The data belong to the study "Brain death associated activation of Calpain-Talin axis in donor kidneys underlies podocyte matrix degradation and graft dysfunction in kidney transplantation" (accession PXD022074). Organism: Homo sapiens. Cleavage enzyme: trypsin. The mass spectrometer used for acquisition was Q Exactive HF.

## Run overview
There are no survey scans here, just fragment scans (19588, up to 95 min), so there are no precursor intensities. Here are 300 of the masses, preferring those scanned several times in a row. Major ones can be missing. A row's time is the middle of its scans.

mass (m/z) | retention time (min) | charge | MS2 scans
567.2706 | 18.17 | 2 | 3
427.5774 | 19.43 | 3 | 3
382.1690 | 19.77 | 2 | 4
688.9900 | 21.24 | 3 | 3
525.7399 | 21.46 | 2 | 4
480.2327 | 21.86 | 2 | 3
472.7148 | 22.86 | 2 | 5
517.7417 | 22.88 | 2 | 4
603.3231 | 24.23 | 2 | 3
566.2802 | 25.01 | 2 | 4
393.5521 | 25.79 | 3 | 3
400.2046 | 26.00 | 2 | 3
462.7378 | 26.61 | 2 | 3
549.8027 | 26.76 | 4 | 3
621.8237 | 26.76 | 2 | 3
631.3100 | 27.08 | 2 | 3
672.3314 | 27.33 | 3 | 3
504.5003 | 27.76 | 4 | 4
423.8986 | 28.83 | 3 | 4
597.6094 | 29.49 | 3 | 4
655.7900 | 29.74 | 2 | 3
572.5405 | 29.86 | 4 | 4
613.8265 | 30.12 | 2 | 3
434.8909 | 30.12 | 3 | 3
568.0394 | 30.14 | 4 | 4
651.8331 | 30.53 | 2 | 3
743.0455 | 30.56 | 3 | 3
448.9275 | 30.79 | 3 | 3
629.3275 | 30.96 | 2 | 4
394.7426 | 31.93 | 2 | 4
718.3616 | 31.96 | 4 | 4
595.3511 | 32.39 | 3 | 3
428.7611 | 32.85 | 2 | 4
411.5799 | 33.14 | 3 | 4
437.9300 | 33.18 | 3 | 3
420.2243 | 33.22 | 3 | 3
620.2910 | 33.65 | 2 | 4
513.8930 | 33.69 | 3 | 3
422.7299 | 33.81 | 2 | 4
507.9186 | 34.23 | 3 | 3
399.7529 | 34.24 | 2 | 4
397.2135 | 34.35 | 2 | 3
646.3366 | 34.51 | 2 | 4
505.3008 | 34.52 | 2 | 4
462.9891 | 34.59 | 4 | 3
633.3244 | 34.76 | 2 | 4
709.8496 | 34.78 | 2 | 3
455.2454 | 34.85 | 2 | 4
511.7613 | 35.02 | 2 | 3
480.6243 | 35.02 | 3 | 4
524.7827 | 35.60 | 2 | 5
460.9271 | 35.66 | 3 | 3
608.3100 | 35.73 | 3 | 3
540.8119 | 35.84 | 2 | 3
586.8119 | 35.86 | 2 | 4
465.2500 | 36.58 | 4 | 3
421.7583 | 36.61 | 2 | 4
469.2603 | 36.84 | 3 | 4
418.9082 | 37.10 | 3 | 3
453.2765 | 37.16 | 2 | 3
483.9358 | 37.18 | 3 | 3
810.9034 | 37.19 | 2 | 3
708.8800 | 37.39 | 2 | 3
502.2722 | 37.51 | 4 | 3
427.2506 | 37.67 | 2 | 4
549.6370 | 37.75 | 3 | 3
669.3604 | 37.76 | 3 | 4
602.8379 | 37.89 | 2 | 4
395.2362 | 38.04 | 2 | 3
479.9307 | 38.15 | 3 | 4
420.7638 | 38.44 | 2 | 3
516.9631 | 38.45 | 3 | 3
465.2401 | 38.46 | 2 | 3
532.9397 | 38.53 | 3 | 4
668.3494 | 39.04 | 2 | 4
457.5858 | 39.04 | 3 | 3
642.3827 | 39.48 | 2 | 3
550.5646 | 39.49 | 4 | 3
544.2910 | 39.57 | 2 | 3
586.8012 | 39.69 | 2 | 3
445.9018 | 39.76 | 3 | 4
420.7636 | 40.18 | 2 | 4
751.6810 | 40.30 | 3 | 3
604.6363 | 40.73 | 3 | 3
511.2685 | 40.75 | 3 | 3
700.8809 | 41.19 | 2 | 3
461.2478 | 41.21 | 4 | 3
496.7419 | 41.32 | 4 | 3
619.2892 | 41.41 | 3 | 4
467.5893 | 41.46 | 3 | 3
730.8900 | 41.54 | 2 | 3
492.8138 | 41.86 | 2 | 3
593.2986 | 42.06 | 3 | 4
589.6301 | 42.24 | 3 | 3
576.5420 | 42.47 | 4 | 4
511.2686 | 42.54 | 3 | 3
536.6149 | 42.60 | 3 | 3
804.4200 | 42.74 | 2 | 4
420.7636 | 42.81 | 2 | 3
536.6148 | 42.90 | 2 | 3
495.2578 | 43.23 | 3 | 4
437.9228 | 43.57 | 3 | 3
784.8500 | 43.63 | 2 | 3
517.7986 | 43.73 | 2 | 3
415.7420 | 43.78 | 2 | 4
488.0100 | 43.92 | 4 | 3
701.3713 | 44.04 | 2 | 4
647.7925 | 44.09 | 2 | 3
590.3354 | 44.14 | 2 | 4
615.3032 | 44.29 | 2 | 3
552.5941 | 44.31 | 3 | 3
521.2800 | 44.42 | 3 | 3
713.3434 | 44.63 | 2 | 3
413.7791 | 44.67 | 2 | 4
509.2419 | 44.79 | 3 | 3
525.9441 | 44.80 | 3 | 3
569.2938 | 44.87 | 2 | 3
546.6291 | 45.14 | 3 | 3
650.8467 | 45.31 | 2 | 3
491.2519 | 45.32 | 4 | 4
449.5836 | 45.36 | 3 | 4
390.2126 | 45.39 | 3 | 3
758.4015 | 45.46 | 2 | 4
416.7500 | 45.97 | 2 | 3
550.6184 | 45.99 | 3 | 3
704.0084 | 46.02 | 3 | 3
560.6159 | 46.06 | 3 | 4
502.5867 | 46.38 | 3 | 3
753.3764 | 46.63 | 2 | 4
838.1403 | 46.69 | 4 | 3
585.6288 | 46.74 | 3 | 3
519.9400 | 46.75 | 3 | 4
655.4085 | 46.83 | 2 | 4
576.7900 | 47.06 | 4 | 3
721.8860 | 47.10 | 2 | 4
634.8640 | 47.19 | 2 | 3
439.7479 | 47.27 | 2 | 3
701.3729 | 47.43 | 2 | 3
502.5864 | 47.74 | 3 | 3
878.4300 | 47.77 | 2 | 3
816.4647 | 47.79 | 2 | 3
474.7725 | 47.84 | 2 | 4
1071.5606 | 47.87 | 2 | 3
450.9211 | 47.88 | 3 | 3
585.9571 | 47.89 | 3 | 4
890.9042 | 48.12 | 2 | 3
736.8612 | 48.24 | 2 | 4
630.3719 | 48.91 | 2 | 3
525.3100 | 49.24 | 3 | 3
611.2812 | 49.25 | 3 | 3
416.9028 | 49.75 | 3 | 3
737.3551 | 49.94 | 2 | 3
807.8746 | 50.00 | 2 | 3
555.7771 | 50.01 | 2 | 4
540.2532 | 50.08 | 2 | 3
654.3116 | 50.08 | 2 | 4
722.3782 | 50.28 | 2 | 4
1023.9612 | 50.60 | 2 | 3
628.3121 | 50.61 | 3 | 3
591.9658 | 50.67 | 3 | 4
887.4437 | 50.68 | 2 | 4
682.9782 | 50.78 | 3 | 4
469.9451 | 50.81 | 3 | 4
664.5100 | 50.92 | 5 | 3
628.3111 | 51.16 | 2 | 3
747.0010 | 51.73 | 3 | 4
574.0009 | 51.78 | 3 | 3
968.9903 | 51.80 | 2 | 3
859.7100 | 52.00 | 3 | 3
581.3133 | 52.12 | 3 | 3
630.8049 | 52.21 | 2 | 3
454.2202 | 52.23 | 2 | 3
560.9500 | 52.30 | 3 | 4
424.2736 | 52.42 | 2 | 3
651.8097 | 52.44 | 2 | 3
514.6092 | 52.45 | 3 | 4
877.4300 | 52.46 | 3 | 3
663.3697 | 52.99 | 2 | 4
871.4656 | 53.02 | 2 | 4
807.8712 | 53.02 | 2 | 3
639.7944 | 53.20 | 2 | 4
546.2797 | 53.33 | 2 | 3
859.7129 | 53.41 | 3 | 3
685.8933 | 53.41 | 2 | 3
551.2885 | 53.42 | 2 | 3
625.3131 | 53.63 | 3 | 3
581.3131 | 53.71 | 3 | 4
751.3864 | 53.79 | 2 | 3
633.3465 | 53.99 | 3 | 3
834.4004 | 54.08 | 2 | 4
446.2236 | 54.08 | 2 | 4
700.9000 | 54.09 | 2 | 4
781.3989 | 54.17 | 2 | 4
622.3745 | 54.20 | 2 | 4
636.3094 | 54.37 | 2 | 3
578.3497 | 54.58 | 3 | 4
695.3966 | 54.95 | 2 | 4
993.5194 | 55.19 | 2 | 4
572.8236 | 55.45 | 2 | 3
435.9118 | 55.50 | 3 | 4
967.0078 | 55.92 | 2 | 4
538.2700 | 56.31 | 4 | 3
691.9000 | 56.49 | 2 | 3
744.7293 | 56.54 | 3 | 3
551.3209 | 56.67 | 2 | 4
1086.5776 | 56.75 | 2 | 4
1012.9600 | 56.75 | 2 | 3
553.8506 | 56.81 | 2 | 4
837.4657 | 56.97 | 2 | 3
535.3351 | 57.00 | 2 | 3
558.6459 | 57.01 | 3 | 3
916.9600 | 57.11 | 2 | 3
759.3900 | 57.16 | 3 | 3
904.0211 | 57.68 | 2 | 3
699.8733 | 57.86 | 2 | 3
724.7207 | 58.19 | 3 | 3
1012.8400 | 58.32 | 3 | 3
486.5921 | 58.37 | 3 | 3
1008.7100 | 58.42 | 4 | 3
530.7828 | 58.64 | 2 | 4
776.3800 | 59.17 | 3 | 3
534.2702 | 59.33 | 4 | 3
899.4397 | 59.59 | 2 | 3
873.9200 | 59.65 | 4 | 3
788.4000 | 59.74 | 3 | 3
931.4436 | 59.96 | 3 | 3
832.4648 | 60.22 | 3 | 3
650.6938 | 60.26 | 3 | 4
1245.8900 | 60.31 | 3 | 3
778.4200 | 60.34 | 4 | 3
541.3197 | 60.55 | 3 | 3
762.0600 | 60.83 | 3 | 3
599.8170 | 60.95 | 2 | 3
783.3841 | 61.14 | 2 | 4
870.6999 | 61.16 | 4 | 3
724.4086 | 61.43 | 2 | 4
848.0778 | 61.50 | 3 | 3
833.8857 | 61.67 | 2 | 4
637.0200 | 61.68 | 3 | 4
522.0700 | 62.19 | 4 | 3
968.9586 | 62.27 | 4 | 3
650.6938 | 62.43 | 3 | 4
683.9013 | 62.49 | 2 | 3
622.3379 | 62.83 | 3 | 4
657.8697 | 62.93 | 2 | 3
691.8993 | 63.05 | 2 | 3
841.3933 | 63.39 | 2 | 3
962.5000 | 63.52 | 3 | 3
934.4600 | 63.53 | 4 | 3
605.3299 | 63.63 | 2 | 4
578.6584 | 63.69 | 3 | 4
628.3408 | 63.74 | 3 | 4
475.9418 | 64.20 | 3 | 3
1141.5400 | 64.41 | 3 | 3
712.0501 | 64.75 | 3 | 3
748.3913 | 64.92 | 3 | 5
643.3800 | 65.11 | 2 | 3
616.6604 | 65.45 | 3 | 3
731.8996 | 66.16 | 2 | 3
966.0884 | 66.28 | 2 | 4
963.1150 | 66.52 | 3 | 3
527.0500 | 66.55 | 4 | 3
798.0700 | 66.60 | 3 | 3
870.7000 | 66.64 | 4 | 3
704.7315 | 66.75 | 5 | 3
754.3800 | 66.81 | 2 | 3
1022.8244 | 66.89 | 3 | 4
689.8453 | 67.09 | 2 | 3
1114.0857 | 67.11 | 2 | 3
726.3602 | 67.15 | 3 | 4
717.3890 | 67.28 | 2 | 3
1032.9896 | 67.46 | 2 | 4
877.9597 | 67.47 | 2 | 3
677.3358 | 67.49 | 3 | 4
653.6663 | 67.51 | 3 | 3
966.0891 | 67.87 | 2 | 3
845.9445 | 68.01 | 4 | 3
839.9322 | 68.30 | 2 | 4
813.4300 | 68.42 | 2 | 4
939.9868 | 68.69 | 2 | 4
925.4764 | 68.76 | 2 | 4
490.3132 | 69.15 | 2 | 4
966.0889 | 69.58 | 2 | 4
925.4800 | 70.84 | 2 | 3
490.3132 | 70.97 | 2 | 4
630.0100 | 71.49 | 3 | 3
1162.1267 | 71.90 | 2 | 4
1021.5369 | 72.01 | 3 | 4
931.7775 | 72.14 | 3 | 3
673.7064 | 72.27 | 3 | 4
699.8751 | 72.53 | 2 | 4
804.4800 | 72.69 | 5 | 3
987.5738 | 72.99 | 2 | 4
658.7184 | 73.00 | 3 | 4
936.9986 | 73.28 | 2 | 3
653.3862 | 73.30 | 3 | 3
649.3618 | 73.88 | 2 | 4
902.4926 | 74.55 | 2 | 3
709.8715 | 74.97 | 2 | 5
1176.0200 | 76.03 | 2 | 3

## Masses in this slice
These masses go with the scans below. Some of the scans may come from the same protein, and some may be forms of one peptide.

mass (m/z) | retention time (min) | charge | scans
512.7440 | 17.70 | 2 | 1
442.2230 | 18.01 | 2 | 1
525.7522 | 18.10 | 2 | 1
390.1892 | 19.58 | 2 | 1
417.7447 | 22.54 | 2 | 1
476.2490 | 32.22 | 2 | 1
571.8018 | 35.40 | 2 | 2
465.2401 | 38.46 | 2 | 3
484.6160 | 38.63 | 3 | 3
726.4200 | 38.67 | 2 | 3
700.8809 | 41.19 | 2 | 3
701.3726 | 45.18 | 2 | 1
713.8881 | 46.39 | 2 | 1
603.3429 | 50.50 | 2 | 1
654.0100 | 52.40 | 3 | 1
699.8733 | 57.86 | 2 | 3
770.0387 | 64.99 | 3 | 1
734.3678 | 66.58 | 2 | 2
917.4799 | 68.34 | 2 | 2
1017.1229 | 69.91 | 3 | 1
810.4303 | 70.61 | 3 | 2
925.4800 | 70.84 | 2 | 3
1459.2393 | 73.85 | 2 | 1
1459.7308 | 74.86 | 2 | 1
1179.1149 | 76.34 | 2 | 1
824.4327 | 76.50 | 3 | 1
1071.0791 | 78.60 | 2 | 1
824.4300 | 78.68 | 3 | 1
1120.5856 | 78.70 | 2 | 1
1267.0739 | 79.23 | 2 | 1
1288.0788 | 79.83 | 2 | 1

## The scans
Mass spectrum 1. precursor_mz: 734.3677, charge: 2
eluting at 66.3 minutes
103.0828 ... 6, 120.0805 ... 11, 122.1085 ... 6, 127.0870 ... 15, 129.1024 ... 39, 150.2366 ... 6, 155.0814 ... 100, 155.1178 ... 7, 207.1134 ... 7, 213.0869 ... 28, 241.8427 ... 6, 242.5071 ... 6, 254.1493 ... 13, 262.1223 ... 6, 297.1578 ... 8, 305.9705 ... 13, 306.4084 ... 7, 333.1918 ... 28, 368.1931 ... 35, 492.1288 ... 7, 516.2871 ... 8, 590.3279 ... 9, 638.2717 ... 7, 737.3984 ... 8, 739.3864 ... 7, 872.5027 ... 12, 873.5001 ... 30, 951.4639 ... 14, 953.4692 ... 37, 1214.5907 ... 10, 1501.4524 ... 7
Annotation:
155.0814  b2+
129.1024  y1-H2O+
953.4692  y8+
368.1931  b4+
333.1918  y2+
127.0870  a2+
254.1493  b3+
120.0805  imm(F)
1214.5907  y10+
590.3279  y5+
737.3984  y6+
Candidates:
  (+26)-AGVNFSEFTGVWK [good]

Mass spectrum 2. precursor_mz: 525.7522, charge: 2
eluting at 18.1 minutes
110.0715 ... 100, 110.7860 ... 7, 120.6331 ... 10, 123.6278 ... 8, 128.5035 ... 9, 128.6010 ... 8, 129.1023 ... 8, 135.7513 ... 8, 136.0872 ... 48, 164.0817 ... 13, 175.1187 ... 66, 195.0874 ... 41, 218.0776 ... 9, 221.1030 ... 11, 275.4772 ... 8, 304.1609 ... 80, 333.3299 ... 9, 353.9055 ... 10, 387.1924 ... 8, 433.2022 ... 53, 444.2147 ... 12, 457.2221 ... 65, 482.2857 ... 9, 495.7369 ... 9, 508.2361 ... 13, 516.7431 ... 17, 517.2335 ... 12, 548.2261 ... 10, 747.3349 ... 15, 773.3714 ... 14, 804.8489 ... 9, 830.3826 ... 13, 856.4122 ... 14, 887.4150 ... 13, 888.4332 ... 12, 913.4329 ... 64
Annotation:
110.0715  imm(H)
304.1609  y2+
175.1187  y1+
433.2022  y3+
136.0872  a1+
516.7431  prec-H2O++
747.3349  b7+
773.3714  y6+
164.0817  b1+
887.4150  y8+
444.2147  y8++
517.2335  prec-NH3++
221.1030  b2+
548.2261  y4+
387.1924  y6++
Candidates:
  (+26)-HGGPKDEER [speculative]

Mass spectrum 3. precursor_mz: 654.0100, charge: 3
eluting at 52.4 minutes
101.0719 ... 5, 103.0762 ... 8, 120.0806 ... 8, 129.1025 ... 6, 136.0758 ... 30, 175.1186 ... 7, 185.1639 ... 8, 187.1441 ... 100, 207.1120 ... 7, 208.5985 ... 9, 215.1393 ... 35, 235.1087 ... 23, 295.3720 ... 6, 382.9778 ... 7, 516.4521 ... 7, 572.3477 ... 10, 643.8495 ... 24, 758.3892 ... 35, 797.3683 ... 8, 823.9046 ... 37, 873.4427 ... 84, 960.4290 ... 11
Annotation:
187.1441  a2+
873.4427  y15++
823.9046  y14++
215.1393  b2+
758.3892  y13++
643.8495  y11++
572.3477  y5+
175.1186  y1+
Candidates:
  TIVMNDC(cam)IIRGDLANVR [good]

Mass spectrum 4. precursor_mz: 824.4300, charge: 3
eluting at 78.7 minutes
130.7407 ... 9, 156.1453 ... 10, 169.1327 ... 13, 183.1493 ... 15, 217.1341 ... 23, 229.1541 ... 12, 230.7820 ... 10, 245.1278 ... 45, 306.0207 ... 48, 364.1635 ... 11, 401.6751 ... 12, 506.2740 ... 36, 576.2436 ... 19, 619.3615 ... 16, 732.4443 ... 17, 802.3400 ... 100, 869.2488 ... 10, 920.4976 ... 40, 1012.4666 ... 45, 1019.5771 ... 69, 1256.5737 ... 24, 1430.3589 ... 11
Annotation:
802.3400  y7+
1019.5771  b10+
245.1278  internal PF
1012.4666  y9+
920.4976  b9+
506.2740  b5+
1256.5737  y11+
217.1341  internal PF-CO
576.2436  y5+
732.4443  b7+
619.3615  b6+
401.6751  y7++
364.1635  y3+
Candidates:
  (ac)-AVVHGILMGVPVPFPIPEPDGC(cam)K [speculative]

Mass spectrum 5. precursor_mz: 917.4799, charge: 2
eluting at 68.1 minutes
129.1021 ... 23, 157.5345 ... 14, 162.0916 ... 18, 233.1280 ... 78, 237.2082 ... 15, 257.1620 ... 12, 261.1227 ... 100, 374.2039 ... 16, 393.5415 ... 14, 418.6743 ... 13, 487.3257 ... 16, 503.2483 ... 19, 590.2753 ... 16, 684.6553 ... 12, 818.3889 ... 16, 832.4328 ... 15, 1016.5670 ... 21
Annotation:
261.1227  b2+
233.1280  a2+
129.1021  y1-H2O+
1016.5670  y9+
503.2483  b4+
487.3257  y4+
818.3889  b7+
374.2039  b3+
590.2753  b5+
832.4328  y7+
257.1620  y2-H2O+
Candidates:
  (+26)-AYLESEVAISEELVQK [tentative]

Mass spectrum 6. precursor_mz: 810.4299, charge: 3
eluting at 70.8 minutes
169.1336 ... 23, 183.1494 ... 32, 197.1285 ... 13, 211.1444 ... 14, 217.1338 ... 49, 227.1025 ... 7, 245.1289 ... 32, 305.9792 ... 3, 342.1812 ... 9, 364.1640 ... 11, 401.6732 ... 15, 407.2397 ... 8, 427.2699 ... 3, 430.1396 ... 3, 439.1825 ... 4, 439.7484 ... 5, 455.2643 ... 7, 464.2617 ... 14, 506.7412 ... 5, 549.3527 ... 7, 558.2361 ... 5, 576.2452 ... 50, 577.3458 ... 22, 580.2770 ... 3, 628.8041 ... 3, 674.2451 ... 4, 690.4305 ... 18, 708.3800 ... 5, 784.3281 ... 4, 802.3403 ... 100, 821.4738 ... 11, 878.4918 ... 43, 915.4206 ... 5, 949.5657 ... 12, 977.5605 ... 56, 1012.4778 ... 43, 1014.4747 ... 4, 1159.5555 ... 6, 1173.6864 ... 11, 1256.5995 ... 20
Annotation:
802.3403  y7+
977.5605  b10+
576.2452  y5+
217.1338  internal PF-CO
1012.4778  y9+
878.4918  b9+
183.1494  internal PI-CO
245.1289  internal PF
169.1336  internal VP-CO
577.3458  b6+
1256.5995  y11+
690.4305  b7+
401.6732  y7++
464.2617  b5+
211.1444  internal PI
197.1285  internal VP
949.5657  a10+
364.1640  y3+
821.4738  b8+
1173.6864  b12+
342.1812  internal PFP
407.2397  b4+
549.3527  a6+
227.1025  internal PE
455.2643  internal PFPI
1159.5555  y10+
915.4206  y8+
439.7484  b9++
558.2361  y5-H2O+
506.7412  y9++
439.1825  internal PEPD
784.3281  y7-H2O+
430.1396  internal PDGC(cam)
628.8041  y11++
580.2770  y10++
Candidates:
  AVVHGILMGVPVPFPIPEPDGC(cam)K [firm]

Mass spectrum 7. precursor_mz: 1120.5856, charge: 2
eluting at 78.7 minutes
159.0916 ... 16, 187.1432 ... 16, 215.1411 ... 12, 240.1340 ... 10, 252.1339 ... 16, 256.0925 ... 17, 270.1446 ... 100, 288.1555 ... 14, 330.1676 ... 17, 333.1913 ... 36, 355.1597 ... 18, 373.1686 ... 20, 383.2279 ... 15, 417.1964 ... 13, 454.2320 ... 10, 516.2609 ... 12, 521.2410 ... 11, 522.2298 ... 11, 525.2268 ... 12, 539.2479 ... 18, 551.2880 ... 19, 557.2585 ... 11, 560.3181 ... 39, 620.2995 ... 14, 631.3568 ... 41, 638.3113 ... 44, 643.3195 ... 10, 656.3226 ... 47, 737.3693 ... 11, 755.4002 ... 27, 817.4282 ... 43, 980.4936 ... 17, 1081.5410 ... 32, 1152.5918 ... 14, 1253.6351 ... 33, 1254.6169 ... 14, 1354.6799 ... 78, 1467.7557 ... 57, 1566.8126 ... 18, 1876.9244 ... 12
Annotation:
270.1446  b3-H2O+
1354.6799  y11+
1467.7557  y12+
656.3226  b7-H2O+
817.4282  y6+
631.3568  y5+
560.3181  y4+
333.1913  y2+
1253.6351  y10+
1081.5410  y8+
755.4002  b8-H2O+
373.1686  internal DGTV
1566.8126  y13+
980.4936  y7+
330.1676  internal TID
159.0916  imm(W)
383.2279  b4-H2O+
1152.5918  y9+
288.1555  b3+
417.1964  internal STID
516.2609  b5+
522.2298  internal ATYW
Candidates:
  VSTIDGTVITTATYWANLWK [firm]

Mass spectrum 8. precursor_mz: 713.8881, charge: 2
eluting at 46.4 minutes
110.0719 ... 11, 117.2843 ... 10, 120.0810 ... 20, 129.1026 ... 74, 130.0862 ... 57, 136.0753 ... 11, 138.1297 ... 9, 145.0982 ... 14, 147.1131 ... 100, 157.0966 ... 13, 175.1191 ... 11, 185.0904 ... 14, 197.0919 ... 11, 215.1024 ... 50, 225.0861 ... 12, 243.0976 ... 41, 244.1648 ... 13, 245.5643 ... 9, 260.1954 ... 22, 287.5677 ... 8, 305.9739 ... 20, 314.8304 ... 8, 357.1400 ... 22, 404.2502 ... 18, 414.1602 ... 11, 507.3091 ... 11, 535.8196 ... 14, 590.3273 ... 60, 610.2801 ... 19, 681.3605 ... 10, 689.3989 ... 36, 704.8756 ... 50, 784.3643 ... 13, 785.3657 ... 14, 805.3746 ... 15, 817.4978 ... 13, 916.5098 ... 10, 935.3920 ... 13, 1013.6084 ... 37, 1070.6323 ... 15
Annotation:
147.1131  y1+
129.1026  y1-H2O+
590.3273  y5+
130.0862  y1-NH3+
704.8756  prec-H2O++
215.1024  a2+
243.0976  b2+
1013.6084  y9+
689.3989  y6+
357.1400  b3+
260.1954  y2+
610.2801  b6+
404.2502  y4+
1070.6323  y10+
535.8196  y10++
817.4978  y7+
225.0861  b2-H2O+
414.1602  b4+
507.3091  y9++
Candidates:
  (+26)-ESNGPVKVWGSIK [good]

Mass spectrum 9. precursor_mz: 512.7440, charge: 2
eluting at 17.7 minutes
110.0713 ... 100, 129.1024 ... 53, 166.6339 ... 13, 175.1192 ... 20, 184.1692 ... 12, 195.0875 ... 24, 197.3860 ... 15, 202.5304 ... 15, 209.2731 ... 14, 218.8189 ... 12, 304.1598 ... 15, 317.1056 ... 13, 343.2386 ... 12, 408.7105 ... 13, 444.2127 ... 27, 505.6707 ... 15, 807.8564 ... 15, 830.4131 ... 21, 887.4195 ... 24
Annotation:
110.0713  imm(H)
444.2127  y8++
887.4195  y8+
195.0875  b2+
830.4131  y7+
175.1192  y1+
304.1598  y2+
Candidates:
  HGGPKDEER [good]

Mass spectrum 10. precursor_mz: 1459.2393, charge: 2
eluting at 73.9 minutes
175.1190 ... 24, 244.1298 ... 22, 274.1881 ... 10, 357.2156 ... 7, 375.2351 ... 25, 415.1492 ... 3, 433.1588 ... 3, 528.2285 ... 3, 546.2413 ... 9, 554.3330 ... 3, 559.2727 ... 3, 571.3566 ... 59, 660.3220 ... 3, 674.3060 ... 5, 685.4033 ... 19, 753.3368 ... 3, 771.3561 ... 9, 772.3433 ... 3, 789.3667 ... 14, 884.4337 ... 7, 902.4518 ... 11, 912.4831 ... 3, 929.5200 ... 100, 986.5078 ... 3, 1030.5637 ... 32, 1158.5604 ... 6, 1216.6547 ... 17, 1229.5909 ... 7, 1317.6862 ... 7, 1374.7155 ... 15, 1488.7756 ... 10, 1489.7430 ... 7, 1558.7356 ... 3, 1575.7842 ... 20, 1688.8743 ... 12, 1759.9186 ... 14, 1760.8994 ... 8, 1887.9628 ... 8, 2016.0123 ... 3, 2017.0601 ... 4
Annotation:
929.5200  y8+
571.3566  y5+
1030.5637  y9+
375.2351  y3+
175.1190  y1+
244.1298  b3+
1575.7842  y14+
685.4033  y6+
1216.6547  y10+
1374.7155  y12+
1759.9186  y16+
789.3667  b8+
1688.8743  y15+
902.4518  b9+
1488.7756  y13+
274.1881  y2+
771.3561  b8-H2O+
1887.9628  y17+
1229.5909  b12+
1317.6862  y11+
357.2156  b4+
884.4337  b9-H2O+
1158.5604  b11+
2016.0123  y18+
660.3220  b7+
559.2727  b6+
433.1588  internal SDTE
554.3330  y5-NH3+
1558.7356  y14-NH3+
912.4831  y8-NH3+
Candidates:
  SGVISDTELQQALSNGTWTPFNPVTVR [firm]

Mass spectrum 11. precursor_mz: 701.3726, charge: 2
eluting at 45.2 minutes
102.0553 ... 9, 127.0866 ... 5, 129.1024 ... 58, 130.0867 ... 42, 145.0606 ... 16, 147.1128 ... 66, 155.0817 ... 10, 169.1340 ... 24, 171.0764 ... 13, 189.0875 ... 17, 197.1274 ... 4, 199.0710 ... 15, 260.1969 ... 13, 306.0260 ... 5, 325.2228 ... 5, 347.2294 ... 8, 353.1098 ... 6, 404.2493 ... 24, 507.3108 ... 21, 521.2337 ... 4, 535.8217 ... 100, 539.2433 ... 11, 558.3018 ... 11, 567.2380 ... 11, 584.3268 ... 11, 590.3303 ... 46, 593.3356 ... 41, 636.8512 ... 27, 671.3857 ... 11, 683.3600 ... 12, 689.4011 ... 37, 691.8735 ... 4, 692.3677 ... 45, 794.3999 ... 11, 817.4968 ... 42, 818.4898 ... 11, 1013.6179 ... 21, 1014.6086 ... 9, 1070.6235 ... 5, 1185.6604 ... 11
Against scan 8, the neutral mass is about 25.03 Da lighter. Recurring here: that scan's y2+, y4+, y5+, y6+, y7+, y9+, y9++ and y10++.
Annotation:
535.8217  y10++
147.1128  y1+
129.1024  y1-H2O+
590.3303  y5+
692.3677  prec-H2O++
817.4968  y7+
130.0867  y1-NH3+
593.3356  y11++
689.4011  y6+
636.8512  y12++
169.1340  internal PV-CO
404.2493  y4+
507.3108  y9++
1013.6179  y9+
189.0875  a2+
145.0606  internal GS
199.0710  b2-H2O+
260.1969  y2+
794.3999  b8-H2O+
1185.6604  y11+
584.3268  y11-H2O++
567.2380  b6-H2O+
671.3857  y6-H2O+
155.0817  internal GP
102.0553  a1+
347.2294  y3+
325.2228  internal PVK
127.0866  internal GP-CO
197.1274  internal PV
Candidates:
  ESN(deam)GPVKVWGSIK [firm]

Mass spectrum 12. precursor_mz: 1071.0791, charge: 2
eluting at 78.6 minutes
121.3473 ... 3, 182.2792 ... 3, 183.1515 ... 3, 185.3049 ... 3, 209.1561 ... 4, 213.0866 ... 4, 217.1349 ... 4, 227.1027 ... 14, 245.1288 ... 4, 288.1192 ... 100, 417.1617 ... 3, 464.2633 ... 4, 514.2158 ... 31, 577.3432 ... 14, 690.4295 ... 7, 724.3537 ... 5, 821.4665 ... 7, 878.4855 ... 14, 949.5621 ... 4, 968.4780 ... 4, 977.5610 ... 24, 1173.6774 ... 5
Relative to scan 6, the neutral mass is about 288.12 Da lighter. Shared peaks include that scan's b5+, b6+, b7+, b8+, b9+, b10+ and b12+. Moved by the same mass: scan 6's y5+ to 288.1192 (y3+ here), y7+ to 514.2158 (y5+ here), y9+ to 724.3537 (y7+ here), y11+ to 968.4780 (y9+ here).
Annotation:
288.1192  y3+
514.2158  y5+
977.5610  b10+
227.1027  internal PE
577.3432  b6+
878.4855  b9+
690.4295  b7+
821.4665  b8+
724.3537  y7+
1173.6774  b12+
213.0866  internal PD
968.4780  y9+
949.5621  a10+
464.2633  b5+
217.1349  internal PF-CO
245.1288  internal PF
417.1617  y4+
Candidates:
  AVVHGILMGVPVPFPIPEPDG [firm]

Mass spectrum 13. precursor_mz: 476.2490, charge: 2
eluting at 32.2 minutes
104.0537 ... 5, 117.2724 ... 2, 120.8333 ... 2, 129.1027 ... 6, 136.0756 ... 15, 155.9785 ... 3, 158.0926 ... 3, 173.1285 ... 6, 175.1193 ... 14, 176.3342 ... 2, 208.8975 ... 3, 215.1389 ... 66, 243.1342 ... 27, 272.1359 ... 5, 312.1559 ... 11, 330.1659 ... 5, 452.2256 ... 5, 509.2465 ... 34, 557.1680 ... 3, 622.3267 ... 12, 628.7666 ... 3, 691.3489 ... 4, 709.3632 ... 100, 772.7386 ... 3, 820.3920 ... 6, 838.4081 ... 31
Annotation:
709.3632  y6+
215.1389  a2+
509.2465  y4+
838.4081  y7+
243.1342  b2+
136.0756  imm(Y)
175.1193  y1+
622.3267  y5+
312.1559  b3-H2O+
820.3920  y7-H2O+
452.2256  y3+
272.1359  y2-NH3+
330.1659  b3+
691.3489  y6-H2O+
158.0926  y1-NH3+
Candidates:
  IESLGYNR [firm]

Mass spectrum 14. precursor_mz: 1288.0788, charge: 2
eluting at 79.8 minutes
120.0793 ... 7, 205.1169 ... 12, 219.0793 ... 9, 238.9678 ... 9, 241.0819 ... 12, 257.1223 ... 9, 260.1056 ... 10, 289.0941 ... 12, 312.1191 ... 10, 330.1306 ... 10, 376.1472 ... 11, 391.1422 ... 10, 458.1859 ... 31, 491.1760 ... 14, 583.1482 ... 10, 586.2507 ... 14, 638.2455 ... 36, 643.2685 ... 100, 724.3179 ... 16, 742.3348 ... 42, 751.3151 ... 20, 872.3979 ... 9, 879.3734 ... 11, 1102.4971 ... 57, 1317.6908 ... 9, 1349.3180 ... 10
Annotation:
643.2685  b6+
1102.4971  b10+
742.3348  b7+
638.2455  internal PYDDF
458.1859  b4+
724.3179  b7-H2O+
586.2507  b5+
491.1760  internal PYDD
205.1169  y2+
289.0941  internal QC(cam)
241.0819  b2-H2O+
376.1472  internal PYD
330.1306  b3+
312.1191  b3-H2O+
260.1056  internal C(cam)V
219.0793  internal MS
257.1223  internal QQ
120.0793  imm(F)
Candidates:
  (ac)-DTAQQGVVNFPYDDFIQC(cam)VMSV [tentative]

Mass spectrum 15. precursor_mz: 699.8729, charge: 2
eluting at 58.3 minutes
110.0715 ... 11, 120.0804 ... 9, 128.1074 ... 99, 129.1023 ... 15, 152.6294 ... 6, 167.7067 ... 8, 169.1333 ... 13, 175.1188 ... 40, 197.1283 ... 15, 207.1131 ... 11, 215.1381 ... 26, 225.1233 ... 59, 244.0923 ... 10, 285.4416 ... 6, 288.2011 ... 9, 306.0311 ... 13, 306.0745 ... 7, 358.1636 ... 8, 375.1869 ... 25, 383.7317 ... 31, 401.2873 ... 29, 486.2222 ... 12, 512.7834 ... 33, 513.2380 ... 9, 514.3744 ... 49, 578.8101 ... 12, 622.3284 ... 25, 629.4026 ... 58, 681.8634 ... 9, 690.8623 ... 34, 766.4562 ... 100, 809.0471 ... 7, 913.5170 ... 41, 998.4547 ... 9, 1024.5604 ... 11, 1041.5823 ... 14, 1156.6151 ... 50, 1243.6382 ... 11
Annotation:
766.4562  y6+
128.1074  a1+
225.1233  b2-H2O+
629.4026  y5+
1156.6151  y9+
514.3744  y4+
913.5170  y7+
175.1188  y1+
690.8623  prec-H2O++
512.7834  y8-NH3++
383.7317  y6++
401.2873  y3+
215.1381  a2+
622.3284  y10++
1041.5823  y8+
486.2222  b4+
578.8101  y9++
1024.5604  y8-NH3+
110.0715  imm(H)
1243.6382  y10+
244.0923  internal DQ
288.2011  y2+
998.4547  b8+
120.0804  imm(F)
358.1636  b3+
Candidates:
  (ac)-LSDQFHDILIR [good]

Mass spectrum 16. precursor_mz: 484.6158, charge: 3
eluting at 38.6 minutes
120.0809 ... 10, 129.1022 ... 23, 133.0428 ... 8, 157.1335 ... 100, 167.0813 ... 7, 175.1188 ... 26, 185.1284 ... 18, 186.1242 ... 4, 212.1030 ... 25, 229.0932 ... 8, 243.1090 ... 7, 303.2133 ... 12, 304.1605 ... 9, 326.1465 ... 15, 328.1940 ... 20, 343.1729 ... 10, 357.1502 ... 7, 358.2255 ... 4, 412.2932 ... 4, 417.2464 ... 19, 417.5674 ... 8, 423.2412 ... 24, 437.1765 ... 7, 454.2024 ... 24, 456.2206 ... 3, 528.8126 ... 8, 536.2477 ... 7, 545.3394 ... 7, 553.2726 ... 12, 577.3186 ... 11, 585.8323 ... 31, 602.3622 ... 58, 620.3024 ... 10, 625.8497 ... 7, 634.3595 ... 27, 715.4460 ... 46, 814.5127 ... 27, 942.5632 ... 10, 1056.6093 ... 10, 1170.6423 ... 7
Annotation:
157.1335  a2+
602.3622  y5+
715.4460  y6+
585.8323  y10++
634.3595  y11++
814.5127  y7+
175.1188  y1+
212.1030  internal PN
454.2024  internal PNNQ
423.2412  y11+++
417.2464  y3+
185.1284  b2+
326.1465  internal PNN
553.2726  internal PNNQV
577.3186  y10-NH3++
942.5632  y8+
1056.6093  y9+
304.1605  y2+
229.0932  internal NN
528.8126  y9++
357.1502  internal NNQ
625.8497  y11-NH3++
243.1090  internal NQ
545.3394  y4+
358.2255  y6++
412.2932  internal LGKI
186.1242  internal GK
456.2206  internal NNQV
Candidates:
  AIPNNQVLGKIER [firm]

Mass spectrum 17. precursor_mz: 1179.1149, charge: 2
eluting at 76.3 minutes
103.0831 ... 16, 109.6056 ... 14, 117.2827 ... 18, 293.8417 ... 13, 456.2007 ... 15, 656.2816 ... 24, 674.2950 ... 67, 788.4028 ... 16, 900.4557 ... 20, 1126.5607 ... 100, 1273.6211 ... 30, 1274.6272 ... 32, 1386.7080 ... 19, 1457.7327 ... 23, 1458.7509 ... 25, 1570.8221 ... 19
Annotation:
1126.5607  y9+
674.2950  b7+
1274.6272  y10+ 13C
1273.6211  y10+
656.2816  b7-H2O+
1457.7327  b14+
900.4557  b9+
1570.8221  y13+
1386.7080  y11+
456.2007  b5-H2O+
Candidates:
  DLSSAEAILALFPENFHQNLK [good]

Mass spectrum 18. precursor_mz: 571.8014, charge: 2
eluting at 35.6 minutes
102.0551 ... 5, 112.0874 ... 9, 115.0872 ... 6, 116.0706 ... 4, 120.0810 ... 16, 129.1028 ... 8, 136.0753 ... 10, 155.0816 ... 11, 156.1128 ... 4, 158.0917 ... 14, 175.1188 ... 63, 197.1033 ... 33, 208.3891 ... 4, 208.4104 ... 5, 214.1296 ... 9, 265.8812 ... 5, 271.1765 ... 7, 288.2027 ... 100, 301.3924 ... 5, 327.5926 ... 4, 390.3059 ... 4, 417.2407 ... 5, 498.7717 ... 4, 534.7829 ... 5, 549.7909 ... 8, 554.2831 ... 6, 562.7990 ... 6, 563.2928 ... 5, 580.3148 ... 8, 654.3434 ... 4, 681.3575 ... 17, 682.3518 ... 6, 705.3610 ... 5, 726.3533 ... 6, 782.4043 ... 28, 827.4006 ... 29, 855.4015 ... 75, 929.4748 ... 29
Annotation:
288.2027  y2+
855.4015  b7+
175.1188  y1+
197.1033  b2-NH3+
827.4006  a7+
929.4748  y7+
782.4043  y6+
681.3575  y5+
120.0810  imm(F)
158.0917  y1-NH3+
136.0753  imm(Y)
214.1296  b2+
112.0874  imm(R-NH3)
580.3148  y4+
271.1765  y2-NH3+
726.3533  b6+
562.7990  prec-H2O++
563.2928  b5+
417.2407  y3+
102.0551  imm(E)
534.7829  y8-NH3++
Candidates:
  GRFTTYEIR [firm]

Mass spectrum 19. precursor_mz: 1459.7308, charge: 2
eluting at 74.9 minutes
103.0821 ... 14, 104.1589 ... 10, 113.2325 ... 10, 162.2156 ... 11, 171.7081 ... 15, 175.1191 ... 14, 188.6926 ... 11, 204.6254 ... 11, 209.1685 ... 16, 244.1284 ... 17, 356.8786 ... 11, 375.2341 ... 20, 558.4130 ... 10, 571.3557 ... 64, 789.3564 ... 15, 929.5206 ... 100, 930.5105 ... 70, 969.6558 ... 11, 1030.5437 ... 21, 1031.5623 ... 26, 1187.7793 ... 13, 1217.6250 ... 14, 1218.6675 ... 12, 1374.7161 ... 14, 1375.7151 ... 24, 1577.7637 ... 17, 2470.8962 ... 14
Compared with scan 10, the neutral mass is about 0.98 Da heavier. Shared peaks include scan 10's b3+, b8+, y1+, y3+ and y5+. Moved by the same mass: that scan's y8+ to 930.5105, y9+ to 1031.5623, y10+ to 1217.6250, y12+ to 1375.7151.
Annotation:
930.5105  y8+
571.3557  y5+
1031.5623  y9+
1375.7151  y12+
375.2341  y3+
244.1284  b3+
789.3564  b8+
175.1191  y1+
1217.6250  y10+
Candidates:
  SGVISDTELQQALSNGTWTPFN(deam)PVTVR [fair]
  SGVISDTELQQALSN(deam)GTWTPFNPVTVR [speculative]
The doubt is over which residue is modified.

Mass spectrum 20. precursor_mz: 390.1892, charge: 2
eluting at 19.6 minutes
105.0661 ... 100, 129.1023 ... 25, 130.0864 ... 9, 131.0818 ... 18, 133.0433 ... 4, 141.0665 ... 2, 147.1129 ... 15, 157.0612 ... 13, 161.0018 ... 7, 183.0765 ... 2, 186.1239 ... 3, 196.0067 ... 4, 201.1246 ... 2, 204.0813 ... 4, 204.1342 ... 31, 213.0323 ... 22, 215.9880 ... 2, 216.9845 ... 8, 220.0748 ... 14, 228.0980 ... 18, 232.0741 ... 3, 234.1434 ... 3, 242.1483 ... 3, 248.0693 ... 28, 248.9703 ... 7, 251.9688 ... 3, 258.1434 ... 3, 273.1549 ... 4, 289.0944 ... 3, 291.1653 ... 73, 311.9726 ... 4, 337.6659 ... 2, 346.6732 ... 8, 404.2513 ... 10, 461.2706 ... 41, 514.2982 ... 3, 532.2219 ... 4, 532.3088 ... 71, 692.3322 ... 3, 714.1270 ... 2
Annotation:
291.1653  y3+
532.3088  y6+
461.2706  y5+
204.1342  y2+
248.0693  b2+
129.1023  y1-H2O+
147.1129  y1+
220.0748  a2+
404.2513  y4+
130.0864  y1-NH3+
346.6732  y7++
133.0433  imm(C(cam))
273.1549  y3-H2O+
204.0813  internal C(cam)A-CO
514.2982  y6-H2O+
692.3322  y7+
242.1483  internal AGI
186.1239  y2-H2O+
289.0944  internal C(cam)AG
258.1434  y6-NH3++
232.0741  internal C(cam)A
337.6659  y7-H2O++
201.1246  internal IS
Candidates:
  SC(cam)AGISGK [firm]

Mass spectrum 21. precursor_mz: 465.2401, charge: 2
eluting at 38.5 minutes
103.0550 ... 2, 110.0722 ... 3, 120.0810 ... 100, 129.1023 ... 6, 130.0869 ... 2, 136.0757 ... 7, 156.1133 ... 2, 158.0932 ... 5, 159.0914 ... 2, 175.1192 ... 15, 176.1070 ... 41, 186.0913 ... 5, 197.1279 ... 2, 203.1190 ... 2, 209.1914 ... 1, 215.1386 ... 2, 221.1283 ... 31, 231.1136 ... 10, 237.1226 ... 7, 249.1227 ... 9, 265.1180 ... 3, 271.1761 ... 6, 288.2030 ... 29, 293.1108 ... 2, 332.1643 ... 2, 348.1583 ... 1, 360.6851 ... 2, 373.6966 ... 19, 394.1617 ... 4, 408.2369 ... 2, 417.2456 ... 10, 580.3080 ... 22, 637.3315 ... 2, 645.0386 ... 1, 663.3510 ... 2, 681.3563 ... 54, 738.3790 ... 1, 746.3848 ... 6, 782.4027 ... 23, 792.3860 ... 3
Against scan 18, this peptide measures about 213.12 Da lighter. Shared peaks include scan 18's y1+, y2+, y3+, y4+, y5+ and y6+.
Annotation:
120.0810  imm(F)
681.3563  y5+
221.1283  a2+
288.2030  y2+
782.4027  y6+
580.3080  y4+
175.1192  y1+
231.1136  b2-H2O+
417.2456  y3+
249.1227  b2+
237.1226  internal TY-CO
136.0757  imm(Y)
271.1761  y2-NH3+
158.0932  y1-NH3+
394.1617  internal TYE
265.1180  internal TY
663.3510  y5-H2O+
332.1643  b3-H2O+
293.1108  internal YE
Candidates:
  FTTYEIR [firm]

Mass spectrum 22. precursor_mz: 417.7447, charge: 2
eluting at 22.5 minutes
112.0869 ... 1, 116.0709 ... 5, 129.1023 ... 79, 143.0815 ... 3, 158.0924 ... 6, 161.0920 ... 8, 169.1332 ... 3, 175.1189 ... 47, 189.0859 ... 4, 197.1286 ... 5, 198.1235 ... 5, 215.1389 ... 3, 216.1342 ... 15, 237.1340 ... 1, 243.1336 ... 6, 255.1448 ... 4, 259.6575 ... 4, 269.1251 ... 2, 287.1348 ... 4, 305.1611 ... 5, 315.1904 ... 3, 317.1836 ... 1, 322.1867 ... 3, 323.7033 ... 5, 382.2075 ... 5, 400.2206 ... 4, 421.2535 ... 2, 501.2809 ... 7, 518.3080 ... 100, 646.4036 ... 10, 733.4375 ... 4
Annotation:
518.3080  y4+
175.1189  y1+
216.1342  internal SK
646.4036  y5+
161.0920  a2+
501.2809  y4-NH3+
158.0924  y1-NH3+
197.1286  internal PV
323.7033  y5++
305.1611  y2-NH3+
198.1235  internal SK-H2O
189.0859  b2+
259.6575  y4++
733.4375  y6+
169.1332  internal PV-CO
322.1867  y2+
315.1904  y5-NH3++
421.2535  y3+
112.0869  imm(R-NH3)
317.1836  b3+
Candidates:
  TSKPVFR [firm]

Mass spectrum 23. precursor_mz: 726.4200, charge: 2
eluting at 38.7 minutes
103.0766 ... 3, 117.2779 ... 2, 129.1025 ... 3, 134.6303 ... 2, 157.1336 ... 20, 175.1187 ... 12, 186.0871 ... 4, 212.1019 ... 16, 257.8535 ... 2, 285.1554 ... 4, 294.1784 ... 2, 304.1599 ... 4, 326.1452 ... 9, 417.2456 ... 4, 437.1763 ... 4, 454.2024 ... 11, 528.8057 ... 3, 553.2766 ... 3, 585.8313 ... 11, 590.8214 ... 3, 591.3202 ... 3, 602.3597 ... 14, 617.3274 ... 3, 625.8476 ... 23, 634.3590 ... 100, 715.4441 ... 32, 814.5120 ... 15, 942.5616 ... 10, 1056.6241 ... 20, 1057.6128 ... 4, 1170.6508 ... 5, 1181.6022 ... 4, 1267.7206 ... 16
Same neutral mass as scan 16, at another charge and at about the same time. Recurring here: scan 16's y5+, y6+, y7+, y8+, y9+, y9++, y10++ and y11++.
Annotation:
634.3590  y11++
715.4441  y6+
625.8476  y11-NH3++
157.1336  a2+
1056.6241  y9+
212.1019  internal PN
1267.7206  y11+
814.5120  y7+
602.3597  y5+
175.1187  y1+
585.8313  y10++
454.2024  internal PNNQ
942.5616  y8+
326.1452  internal PNN
1170.6508  y10+
417.2456  y3+
304.1599  y2+
528.8057  y9++
Candidates:
  AIPNNQVLGKIER [firm]

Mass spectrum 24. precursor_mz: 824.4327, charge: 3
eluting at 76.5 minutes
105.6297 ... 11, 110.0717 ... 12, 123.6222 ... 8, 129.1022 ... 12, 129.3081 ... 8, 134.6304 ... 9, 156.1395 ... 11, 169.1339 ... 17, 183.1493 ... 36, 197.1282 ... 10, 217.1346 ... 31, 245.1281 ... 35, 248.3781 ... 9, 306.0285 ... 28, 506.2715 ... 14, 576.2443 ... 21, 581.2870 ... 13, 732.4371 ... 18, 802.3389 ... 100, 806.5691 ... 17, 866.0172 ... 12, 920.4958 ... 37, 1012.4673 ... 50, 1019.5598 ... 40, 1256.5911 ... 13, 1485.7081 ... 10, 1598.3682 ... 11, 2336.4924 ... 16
Annotation:
802.3389  y7+
1012.4673  y9+
1019.5598  b10+
920.4958  b9+
245.1281  internal PF
217.1346  internal PF-CO
576.2443  y5+
732.4371  b7+
169.1339  a2+
506.2715  b5+
1256.5911  y11+
129.1022  y1-H2O+
110.0717  imm(H)
197.1282  b2+
Candidates:
  (+26)-AVVH(ox)GILMGVPVPFPIPEPDGC(cam)K [tentative]

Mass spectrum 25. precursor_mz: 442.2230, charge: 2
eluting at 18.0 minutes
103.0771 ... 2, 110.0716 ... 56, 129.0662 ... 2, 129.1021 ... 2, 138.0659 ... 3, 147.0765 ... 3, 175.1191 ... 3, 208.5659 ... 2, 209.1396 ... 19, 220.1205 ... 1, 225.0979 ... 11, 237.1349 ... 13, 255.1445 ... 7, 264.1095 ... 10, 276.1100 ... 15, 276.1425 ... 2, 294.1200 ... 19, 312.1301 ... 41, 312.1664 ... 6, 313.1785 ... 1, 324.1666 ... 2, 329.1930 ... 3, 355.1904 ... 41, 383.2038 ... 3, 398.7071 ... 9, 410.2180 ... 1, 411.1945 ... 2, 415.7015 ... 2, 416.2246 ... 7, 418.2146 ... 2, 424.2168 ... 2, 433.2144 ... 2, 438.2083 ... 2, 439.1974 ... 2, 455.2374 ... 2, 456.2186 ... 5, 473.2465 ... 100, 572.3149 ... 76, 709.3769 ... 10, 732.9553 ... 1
Annotation:
473.2465  y5+
572.3149  y6+
110.0716  imm(H)
355.1904  y7++
312.1301  b3+
294.1200  b3-H2O+
209.1396  internal HV-CO
237.1349  internal HV
225.0979  internal SH
709.3769  y7+
398.7071  y8++
255.1445  y2-NH3+
416.2246  y4+
312.1664  y3-NH3+
456.2186  y5-NH3+
175.1191  y1+
383.2038  a4+
147.0765  a2+
329.1930  y3+
411.1945  b4+
324.1666  internal SHV
433.2144  prec-H2O++
455.2374  y5-H2O+
Candidates:
  SSHVGSGPR [firm]

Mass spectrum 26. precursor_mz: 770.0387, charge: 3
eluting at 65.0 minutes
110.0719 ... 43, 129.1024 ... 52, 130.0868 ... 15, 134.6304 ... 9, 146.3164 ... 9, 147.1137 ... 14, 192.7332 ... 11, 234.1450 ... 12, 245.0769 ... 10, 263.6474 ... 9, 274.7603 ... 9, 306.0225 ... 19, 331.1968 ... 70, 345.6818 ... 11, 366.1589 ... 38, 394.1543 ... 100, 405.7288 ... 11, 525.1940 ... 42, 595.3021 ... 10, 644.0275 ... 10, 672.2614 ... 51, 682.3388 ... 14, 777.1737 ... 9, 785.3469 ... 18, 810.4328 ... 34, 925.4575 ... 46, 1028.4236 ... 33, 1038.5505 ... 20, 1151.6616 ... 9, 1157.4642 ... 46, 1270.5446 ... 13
Annotation:
394.1543  b3+
331.1968  y3+
129.1024  y1-H2O+
672.2614  b5+
925.4575  y8+
1157.4642  b9+
110.0719  imm(H)
525.1940  b4+
366.1589  a3+
810.4328  y7+
1028.4236  b8+
1038.5505  y9+
785.3469  b6+
130.0868  y1-NH3+
147.1137  y1+
682.3388  y6+
1270.5446  b10+
234.1450  y2+
405.7288  y7++
595.3021  y5+
245.0769  internal DE
Candidates:
  C(pyrocam)LHMFLQDEIIDKSYTPSK [fair]

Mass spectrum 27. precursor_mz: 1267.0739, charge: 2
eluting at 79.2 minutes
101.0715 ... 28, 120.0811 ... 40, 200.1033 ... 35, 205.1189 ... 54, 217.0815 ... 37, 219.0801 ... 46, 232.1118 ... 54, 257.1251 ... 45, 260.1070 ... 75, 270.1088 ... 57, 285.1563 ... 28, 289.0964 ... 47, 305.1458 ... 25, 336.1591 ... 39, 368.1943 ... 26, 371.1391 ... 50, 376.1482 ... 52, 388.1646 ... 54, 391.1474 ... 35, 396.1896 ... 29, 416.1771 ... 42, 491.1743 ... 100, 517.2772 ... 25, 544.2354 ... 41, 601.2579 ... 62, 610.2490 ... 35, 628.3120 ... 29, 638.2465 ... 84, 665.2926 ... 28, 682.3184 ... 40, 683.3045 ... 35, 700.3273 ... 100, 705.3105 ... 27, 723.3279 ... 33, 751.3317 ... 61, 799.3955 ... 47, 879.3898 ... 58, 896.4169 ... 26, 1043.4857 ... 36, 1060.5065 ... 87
Annotation:
700.3273  b7+
491.1743  internal PYDD
1060.5065  b10+
638.2465  internal PYDDF
260.1070  internal C(cam)V
601.2579  b6+
751.3317  internal PYDDFI
270.1088  b3-H2O+
232.1118  internal C(cam)V-CO
205.1189  y2+
388.1646  internal QC(cam)V
376.1482  internal PYD
799.3955  b8+
289.0964  internal QC(cam)
219.0801  internal MS
257.1251  internal QQ
416.1771  b4+
544.2354  b5+
682.3184  b7-H2O+
120.0811  imm(F)
336.1591  y3+
217.0815  b2+
1043.4857  b10-NH3+
391.1474  internal C(cam)VM
683.3045  b7-NH3+
200.1033  internal AQ
101.0715  imm(Q)
285.1563  internal QGV
705.3105  y6-H2O+
896.4169  b9-NH3+
Candidates:
  DTAQQGVVNFPYDDFIQC(cam)VMSV [good]

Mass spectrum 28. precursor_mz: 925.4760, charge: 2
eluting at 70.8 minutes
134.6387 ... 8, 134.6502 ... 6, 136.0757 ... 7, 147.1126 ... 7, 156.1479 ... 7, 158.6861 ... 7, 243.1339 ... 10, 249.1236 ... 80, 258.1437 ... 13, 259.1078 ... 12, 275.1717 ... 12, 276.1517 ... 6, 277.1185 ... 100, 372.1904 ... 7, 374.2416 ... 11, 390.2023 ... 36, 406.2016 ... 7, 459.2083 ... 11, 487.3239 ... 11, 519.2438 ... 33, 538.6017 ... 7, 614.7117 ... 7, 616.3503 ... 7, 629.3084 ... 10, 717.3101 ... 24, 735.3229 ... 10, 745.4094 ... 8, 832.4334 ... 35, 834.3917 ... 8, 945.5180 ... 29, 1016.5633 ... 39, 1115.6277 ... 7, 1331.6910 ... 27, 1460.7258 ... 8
Annotation:
277.1185  b2+
249.1236  a2+
1016.5633  y9+
390.2023  b3+
832.4334  y7+
519.2438  b4+
945.5180  y8+
1331.6910  y12+
717.3101  b6-H2O+
258.1437  y2-NH3+
275.1717  y2+
259.1078  b2-H2O+
459.2083  internal LESE
374.2416  y3+
487.3239  y4+
735.3229  b6+
243.1339  internal LE
1460.7258  y13+
834.3917  b7+
745.4094  y6+
372.1904  b3-H2O+
1115.6277  y10+
136.0757  imm(Y)
147.1126  y1+
Candidates:
  (ac)-AYLESEVAISEELVQK [good]

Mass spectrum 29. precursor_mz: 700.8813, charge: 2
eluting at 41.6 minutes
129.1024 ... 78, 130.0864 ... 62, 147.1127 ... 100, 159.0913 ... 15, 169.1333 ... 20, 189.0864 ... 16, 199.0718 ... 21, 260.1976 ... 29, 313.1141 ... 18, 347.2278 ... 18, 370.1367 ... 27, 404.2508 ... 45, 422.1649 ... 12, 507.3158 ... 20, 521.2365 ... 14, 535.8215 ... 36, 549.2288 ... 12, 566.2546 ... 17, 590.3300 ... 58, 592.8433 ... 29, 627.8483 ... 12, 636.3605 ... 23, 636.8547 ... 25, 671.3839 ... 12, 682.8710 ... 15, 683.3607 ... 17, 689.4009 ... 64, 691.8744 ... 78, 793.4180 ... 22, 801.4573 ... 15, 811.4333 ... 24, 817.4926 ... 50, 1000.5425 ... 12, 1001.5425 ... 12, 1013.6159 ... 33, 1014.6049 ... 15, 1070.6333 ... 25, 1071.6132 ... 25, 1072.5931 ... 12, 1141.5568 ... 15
Compared with scan 11, the neutral mass is about 0.98 Da lighter. The peaks in common include scan 11's y3+, y4+, y5+, y6+, y7+, y9+, y9++ and y10++. Shifted by that mass, divided by the ion's charge: that scan's y11++ to 592.8433, y12++ to 636.3605.
Annotation:
147.1127  y1+
691.8744  prec-H2O++
129.1024  y1-H2O+
689.4009  y6+
130.0864  y1-NH3+
590.3300  y5+
817.4926  y7+
404.2508  y4+
535.8215  y10++
1013.6159  y9+
260.1976  y2+
592.8433  y11++
370.1367  b4-H2O+
1070.6333  y10+
811.4333  b8+
636.3605  y12++
793.4180  b8-H2O+
199.0718  b2-H2O+
507.3158  y9++
313.1141  b3-H2O+
347.2278  y3+
566.2546  b6-H2O+
189.0864  a2+
159.0913  imm(W)
1141.5568  b11+
671.3839  y6-H2O+
627.8483  y12-NH3++
Candidates:
  ESNGPVKVWGSIK [firm]

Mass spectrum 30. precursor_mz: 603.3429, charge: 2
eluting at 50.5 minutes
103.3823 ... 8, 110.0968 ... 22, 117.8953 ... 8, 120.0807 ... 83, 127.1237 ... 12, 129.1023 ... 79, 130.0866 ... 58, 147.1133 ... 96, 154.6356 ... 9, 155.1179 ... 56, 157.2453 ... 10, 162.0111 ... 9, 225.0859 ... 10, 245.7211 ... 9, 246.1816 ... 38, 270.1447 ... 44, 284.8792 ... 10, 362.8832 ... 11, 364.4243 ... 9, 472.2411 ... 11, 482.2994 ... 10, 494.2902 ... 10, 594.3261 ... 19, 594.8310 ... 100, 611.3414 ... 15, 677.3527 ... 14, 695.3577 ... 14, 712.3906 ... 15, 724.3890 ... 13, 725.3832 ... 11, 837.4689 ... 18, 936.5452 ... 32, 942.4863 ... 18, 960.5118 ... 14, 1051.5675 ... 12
Annotation:
594.8310  prec-NH3++
147.1133  y1+
120.0807  imm(F)
129.1023  y1-H2O+
130.0866  y1-NH3+
155.1179  b1+
270.1447  b2+
246.1816  y2+
936.5452  y8+
942.4863  b8-H2O+
837.4689  y7+
712.3906  b6+
611.3414  b5+
960.5118  b8+
695.3577  b6-NH3+
724.3890  y6+
1051.5675  y9+
127.1237  a1+
472.2411  b8-NH3++
494.2902  y4+
482.2994  b4+
Candidates:
  (+26)-KDVLETFTVK [good]

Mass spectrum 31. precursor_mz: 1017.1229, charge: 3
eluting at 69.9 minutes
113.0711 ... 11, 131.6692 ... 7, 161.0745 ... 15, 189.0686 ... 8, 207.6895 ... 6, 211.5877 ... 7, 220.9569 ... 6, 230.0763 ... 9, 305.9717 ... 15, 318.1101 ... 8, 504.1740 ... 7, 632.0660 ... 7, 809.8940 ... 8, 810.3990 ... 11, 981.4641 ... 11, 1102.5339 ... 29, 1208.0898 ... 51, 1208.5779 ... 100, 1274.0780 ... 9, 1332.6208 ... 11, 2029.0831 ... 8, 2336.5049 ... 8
Annotation:
1208.0898  y20++
161.0745  a2+
810.3990  y13++ 13C
318.1101  b3+
809.8940  y13++
189.0686  b2+
504.1740  b5+
Candidates:
  GMEADMPDEINIDELLELESEEERSR [tentative]

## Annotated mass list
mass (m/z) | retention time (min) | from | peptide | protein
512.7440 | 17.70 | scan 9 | HGGPKDEER | SOD1
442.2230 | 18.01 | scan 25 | SSHVGSGPR | NUDT16
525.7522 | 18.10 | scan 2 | (+26)-HGGPKDEER (only a guess) | SOD1, if the peptide is right
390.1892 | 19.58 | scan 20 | SC(cam)AGISGK | KDELR1 (or a close relative)
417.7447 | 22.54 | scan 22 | TSKPVFR | TMEM126A
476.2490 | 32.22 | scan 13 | IESLGYNR | ALG13
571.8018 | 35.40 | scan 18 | GRFTTYEIR | SNX3
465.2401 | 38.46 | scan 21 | FTTYEIR | SNX3
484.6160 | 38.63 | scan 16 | AIPNNQVLGKIER | EDF1
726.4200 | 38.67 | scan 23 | AIPNNQVLGKIER | EDF1
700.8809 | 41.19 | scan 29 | ESNGPVKVWGSIK | SOD1
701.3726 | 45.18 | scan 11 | ESN(deam)GPVKVWGSIK | SOD1
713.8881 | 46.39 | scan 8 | (+26)-ESNGPVKVWGSIK | SOD1
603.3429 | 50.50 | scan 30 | (+26)-KDVLETFTVK | CD9
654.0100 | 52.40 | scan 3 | TIVMNDC(cam)IIRGDLANVR | DCTN5
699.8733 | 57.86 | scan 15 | (ac)-LSDQFHDILIR | PDCD6
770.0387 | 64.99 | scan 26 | C(pyrocam)LHMFLQDEIIDKSYTPSK (uncertain) | SNX3, if the peptide is right
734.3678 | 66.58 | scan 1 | (+26)-AGVNFSEFTGVWK | PDCD6
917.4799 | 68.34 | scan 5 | (+26)-AYLESEVAISEELVQK (only a guess) | RTN4, if the peptide is right
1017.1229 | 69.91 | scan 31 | GMEADMPDEINIDELLELESEEERSR (uncertain) | PPP1R14A, if the peptide is right
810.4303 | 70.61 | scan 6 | AVVHGILMGVPVPFPIPEPDGC(cam)K | NPC2
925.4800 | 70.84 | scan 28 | (ac)-AYLESEVAISEELVQK | RTN4
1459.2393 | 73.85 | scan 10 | SGVISDTELQQALSNGTWTPFNPVTVR | PDCD6
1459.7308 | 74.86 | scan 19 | SGVISDTELQQALSNGTWTPFN(deam)PVTVR (site uncertain) | PDCD6
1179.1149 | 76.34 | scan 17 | DLSSAEAILALFPENFHQNLK | COMMD9
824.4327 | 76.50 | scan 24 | (+26)-AVVH(ox)GILMGVPVPFPIPEPDGC(cam)K (only a guess) | NPC2, if the peptide is right
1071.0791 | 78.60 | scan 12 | AVVHGILMGVPVPFPIPEPDG | NPC2
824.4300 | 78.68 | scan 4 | (ac)-AVVHGILMGVPVPFPIPEPDGC(cam)K (only a guess) | NPC2, if the peptide is right
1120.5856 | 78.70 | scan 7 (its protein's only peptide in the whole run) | VSTIDGTVITTATYWANLWK | CLDN10 (rests on one peptide)
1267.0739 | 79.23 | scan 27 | DTAQQGVVNFPYDDFIQC(cam)VMSV | SRI
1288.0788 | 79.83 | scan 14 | (ac)-DTAQQGVVNFPYDDFIQC(cam)VMSV (only a guess) | SRI, if the peptide is right

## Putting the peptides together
- Scans 1, 10, 15 and 19: 3 peptides of Programmed cell death protein 6 (PDCD6, O75340). These scans cover residues 40-66, 78-90 and 126-136 of its 191 residues.
- Scans 6 and 12: 2 peptides of NPC intracellular cholesterol transporter 2 (NPC2, P61916). These scans cover residues 72-94 of its 151 residues. Scans 4 and 24 may belong here too.
- Scans 8, 9, 11 and 29: 2 peptides of Superoxide dismutase [Cu-Zn] (SOD1, P00441). These scans cover residues 25-37 and 72-80 of its 154 residues. Scan 2 may belong here too.
- Scans 18 and 21: 2 peptides of Sorting nexin-3 (SNX3, O60493). These scans cover residues 44-52 of its 162 residues. Scan 26 may belong here too.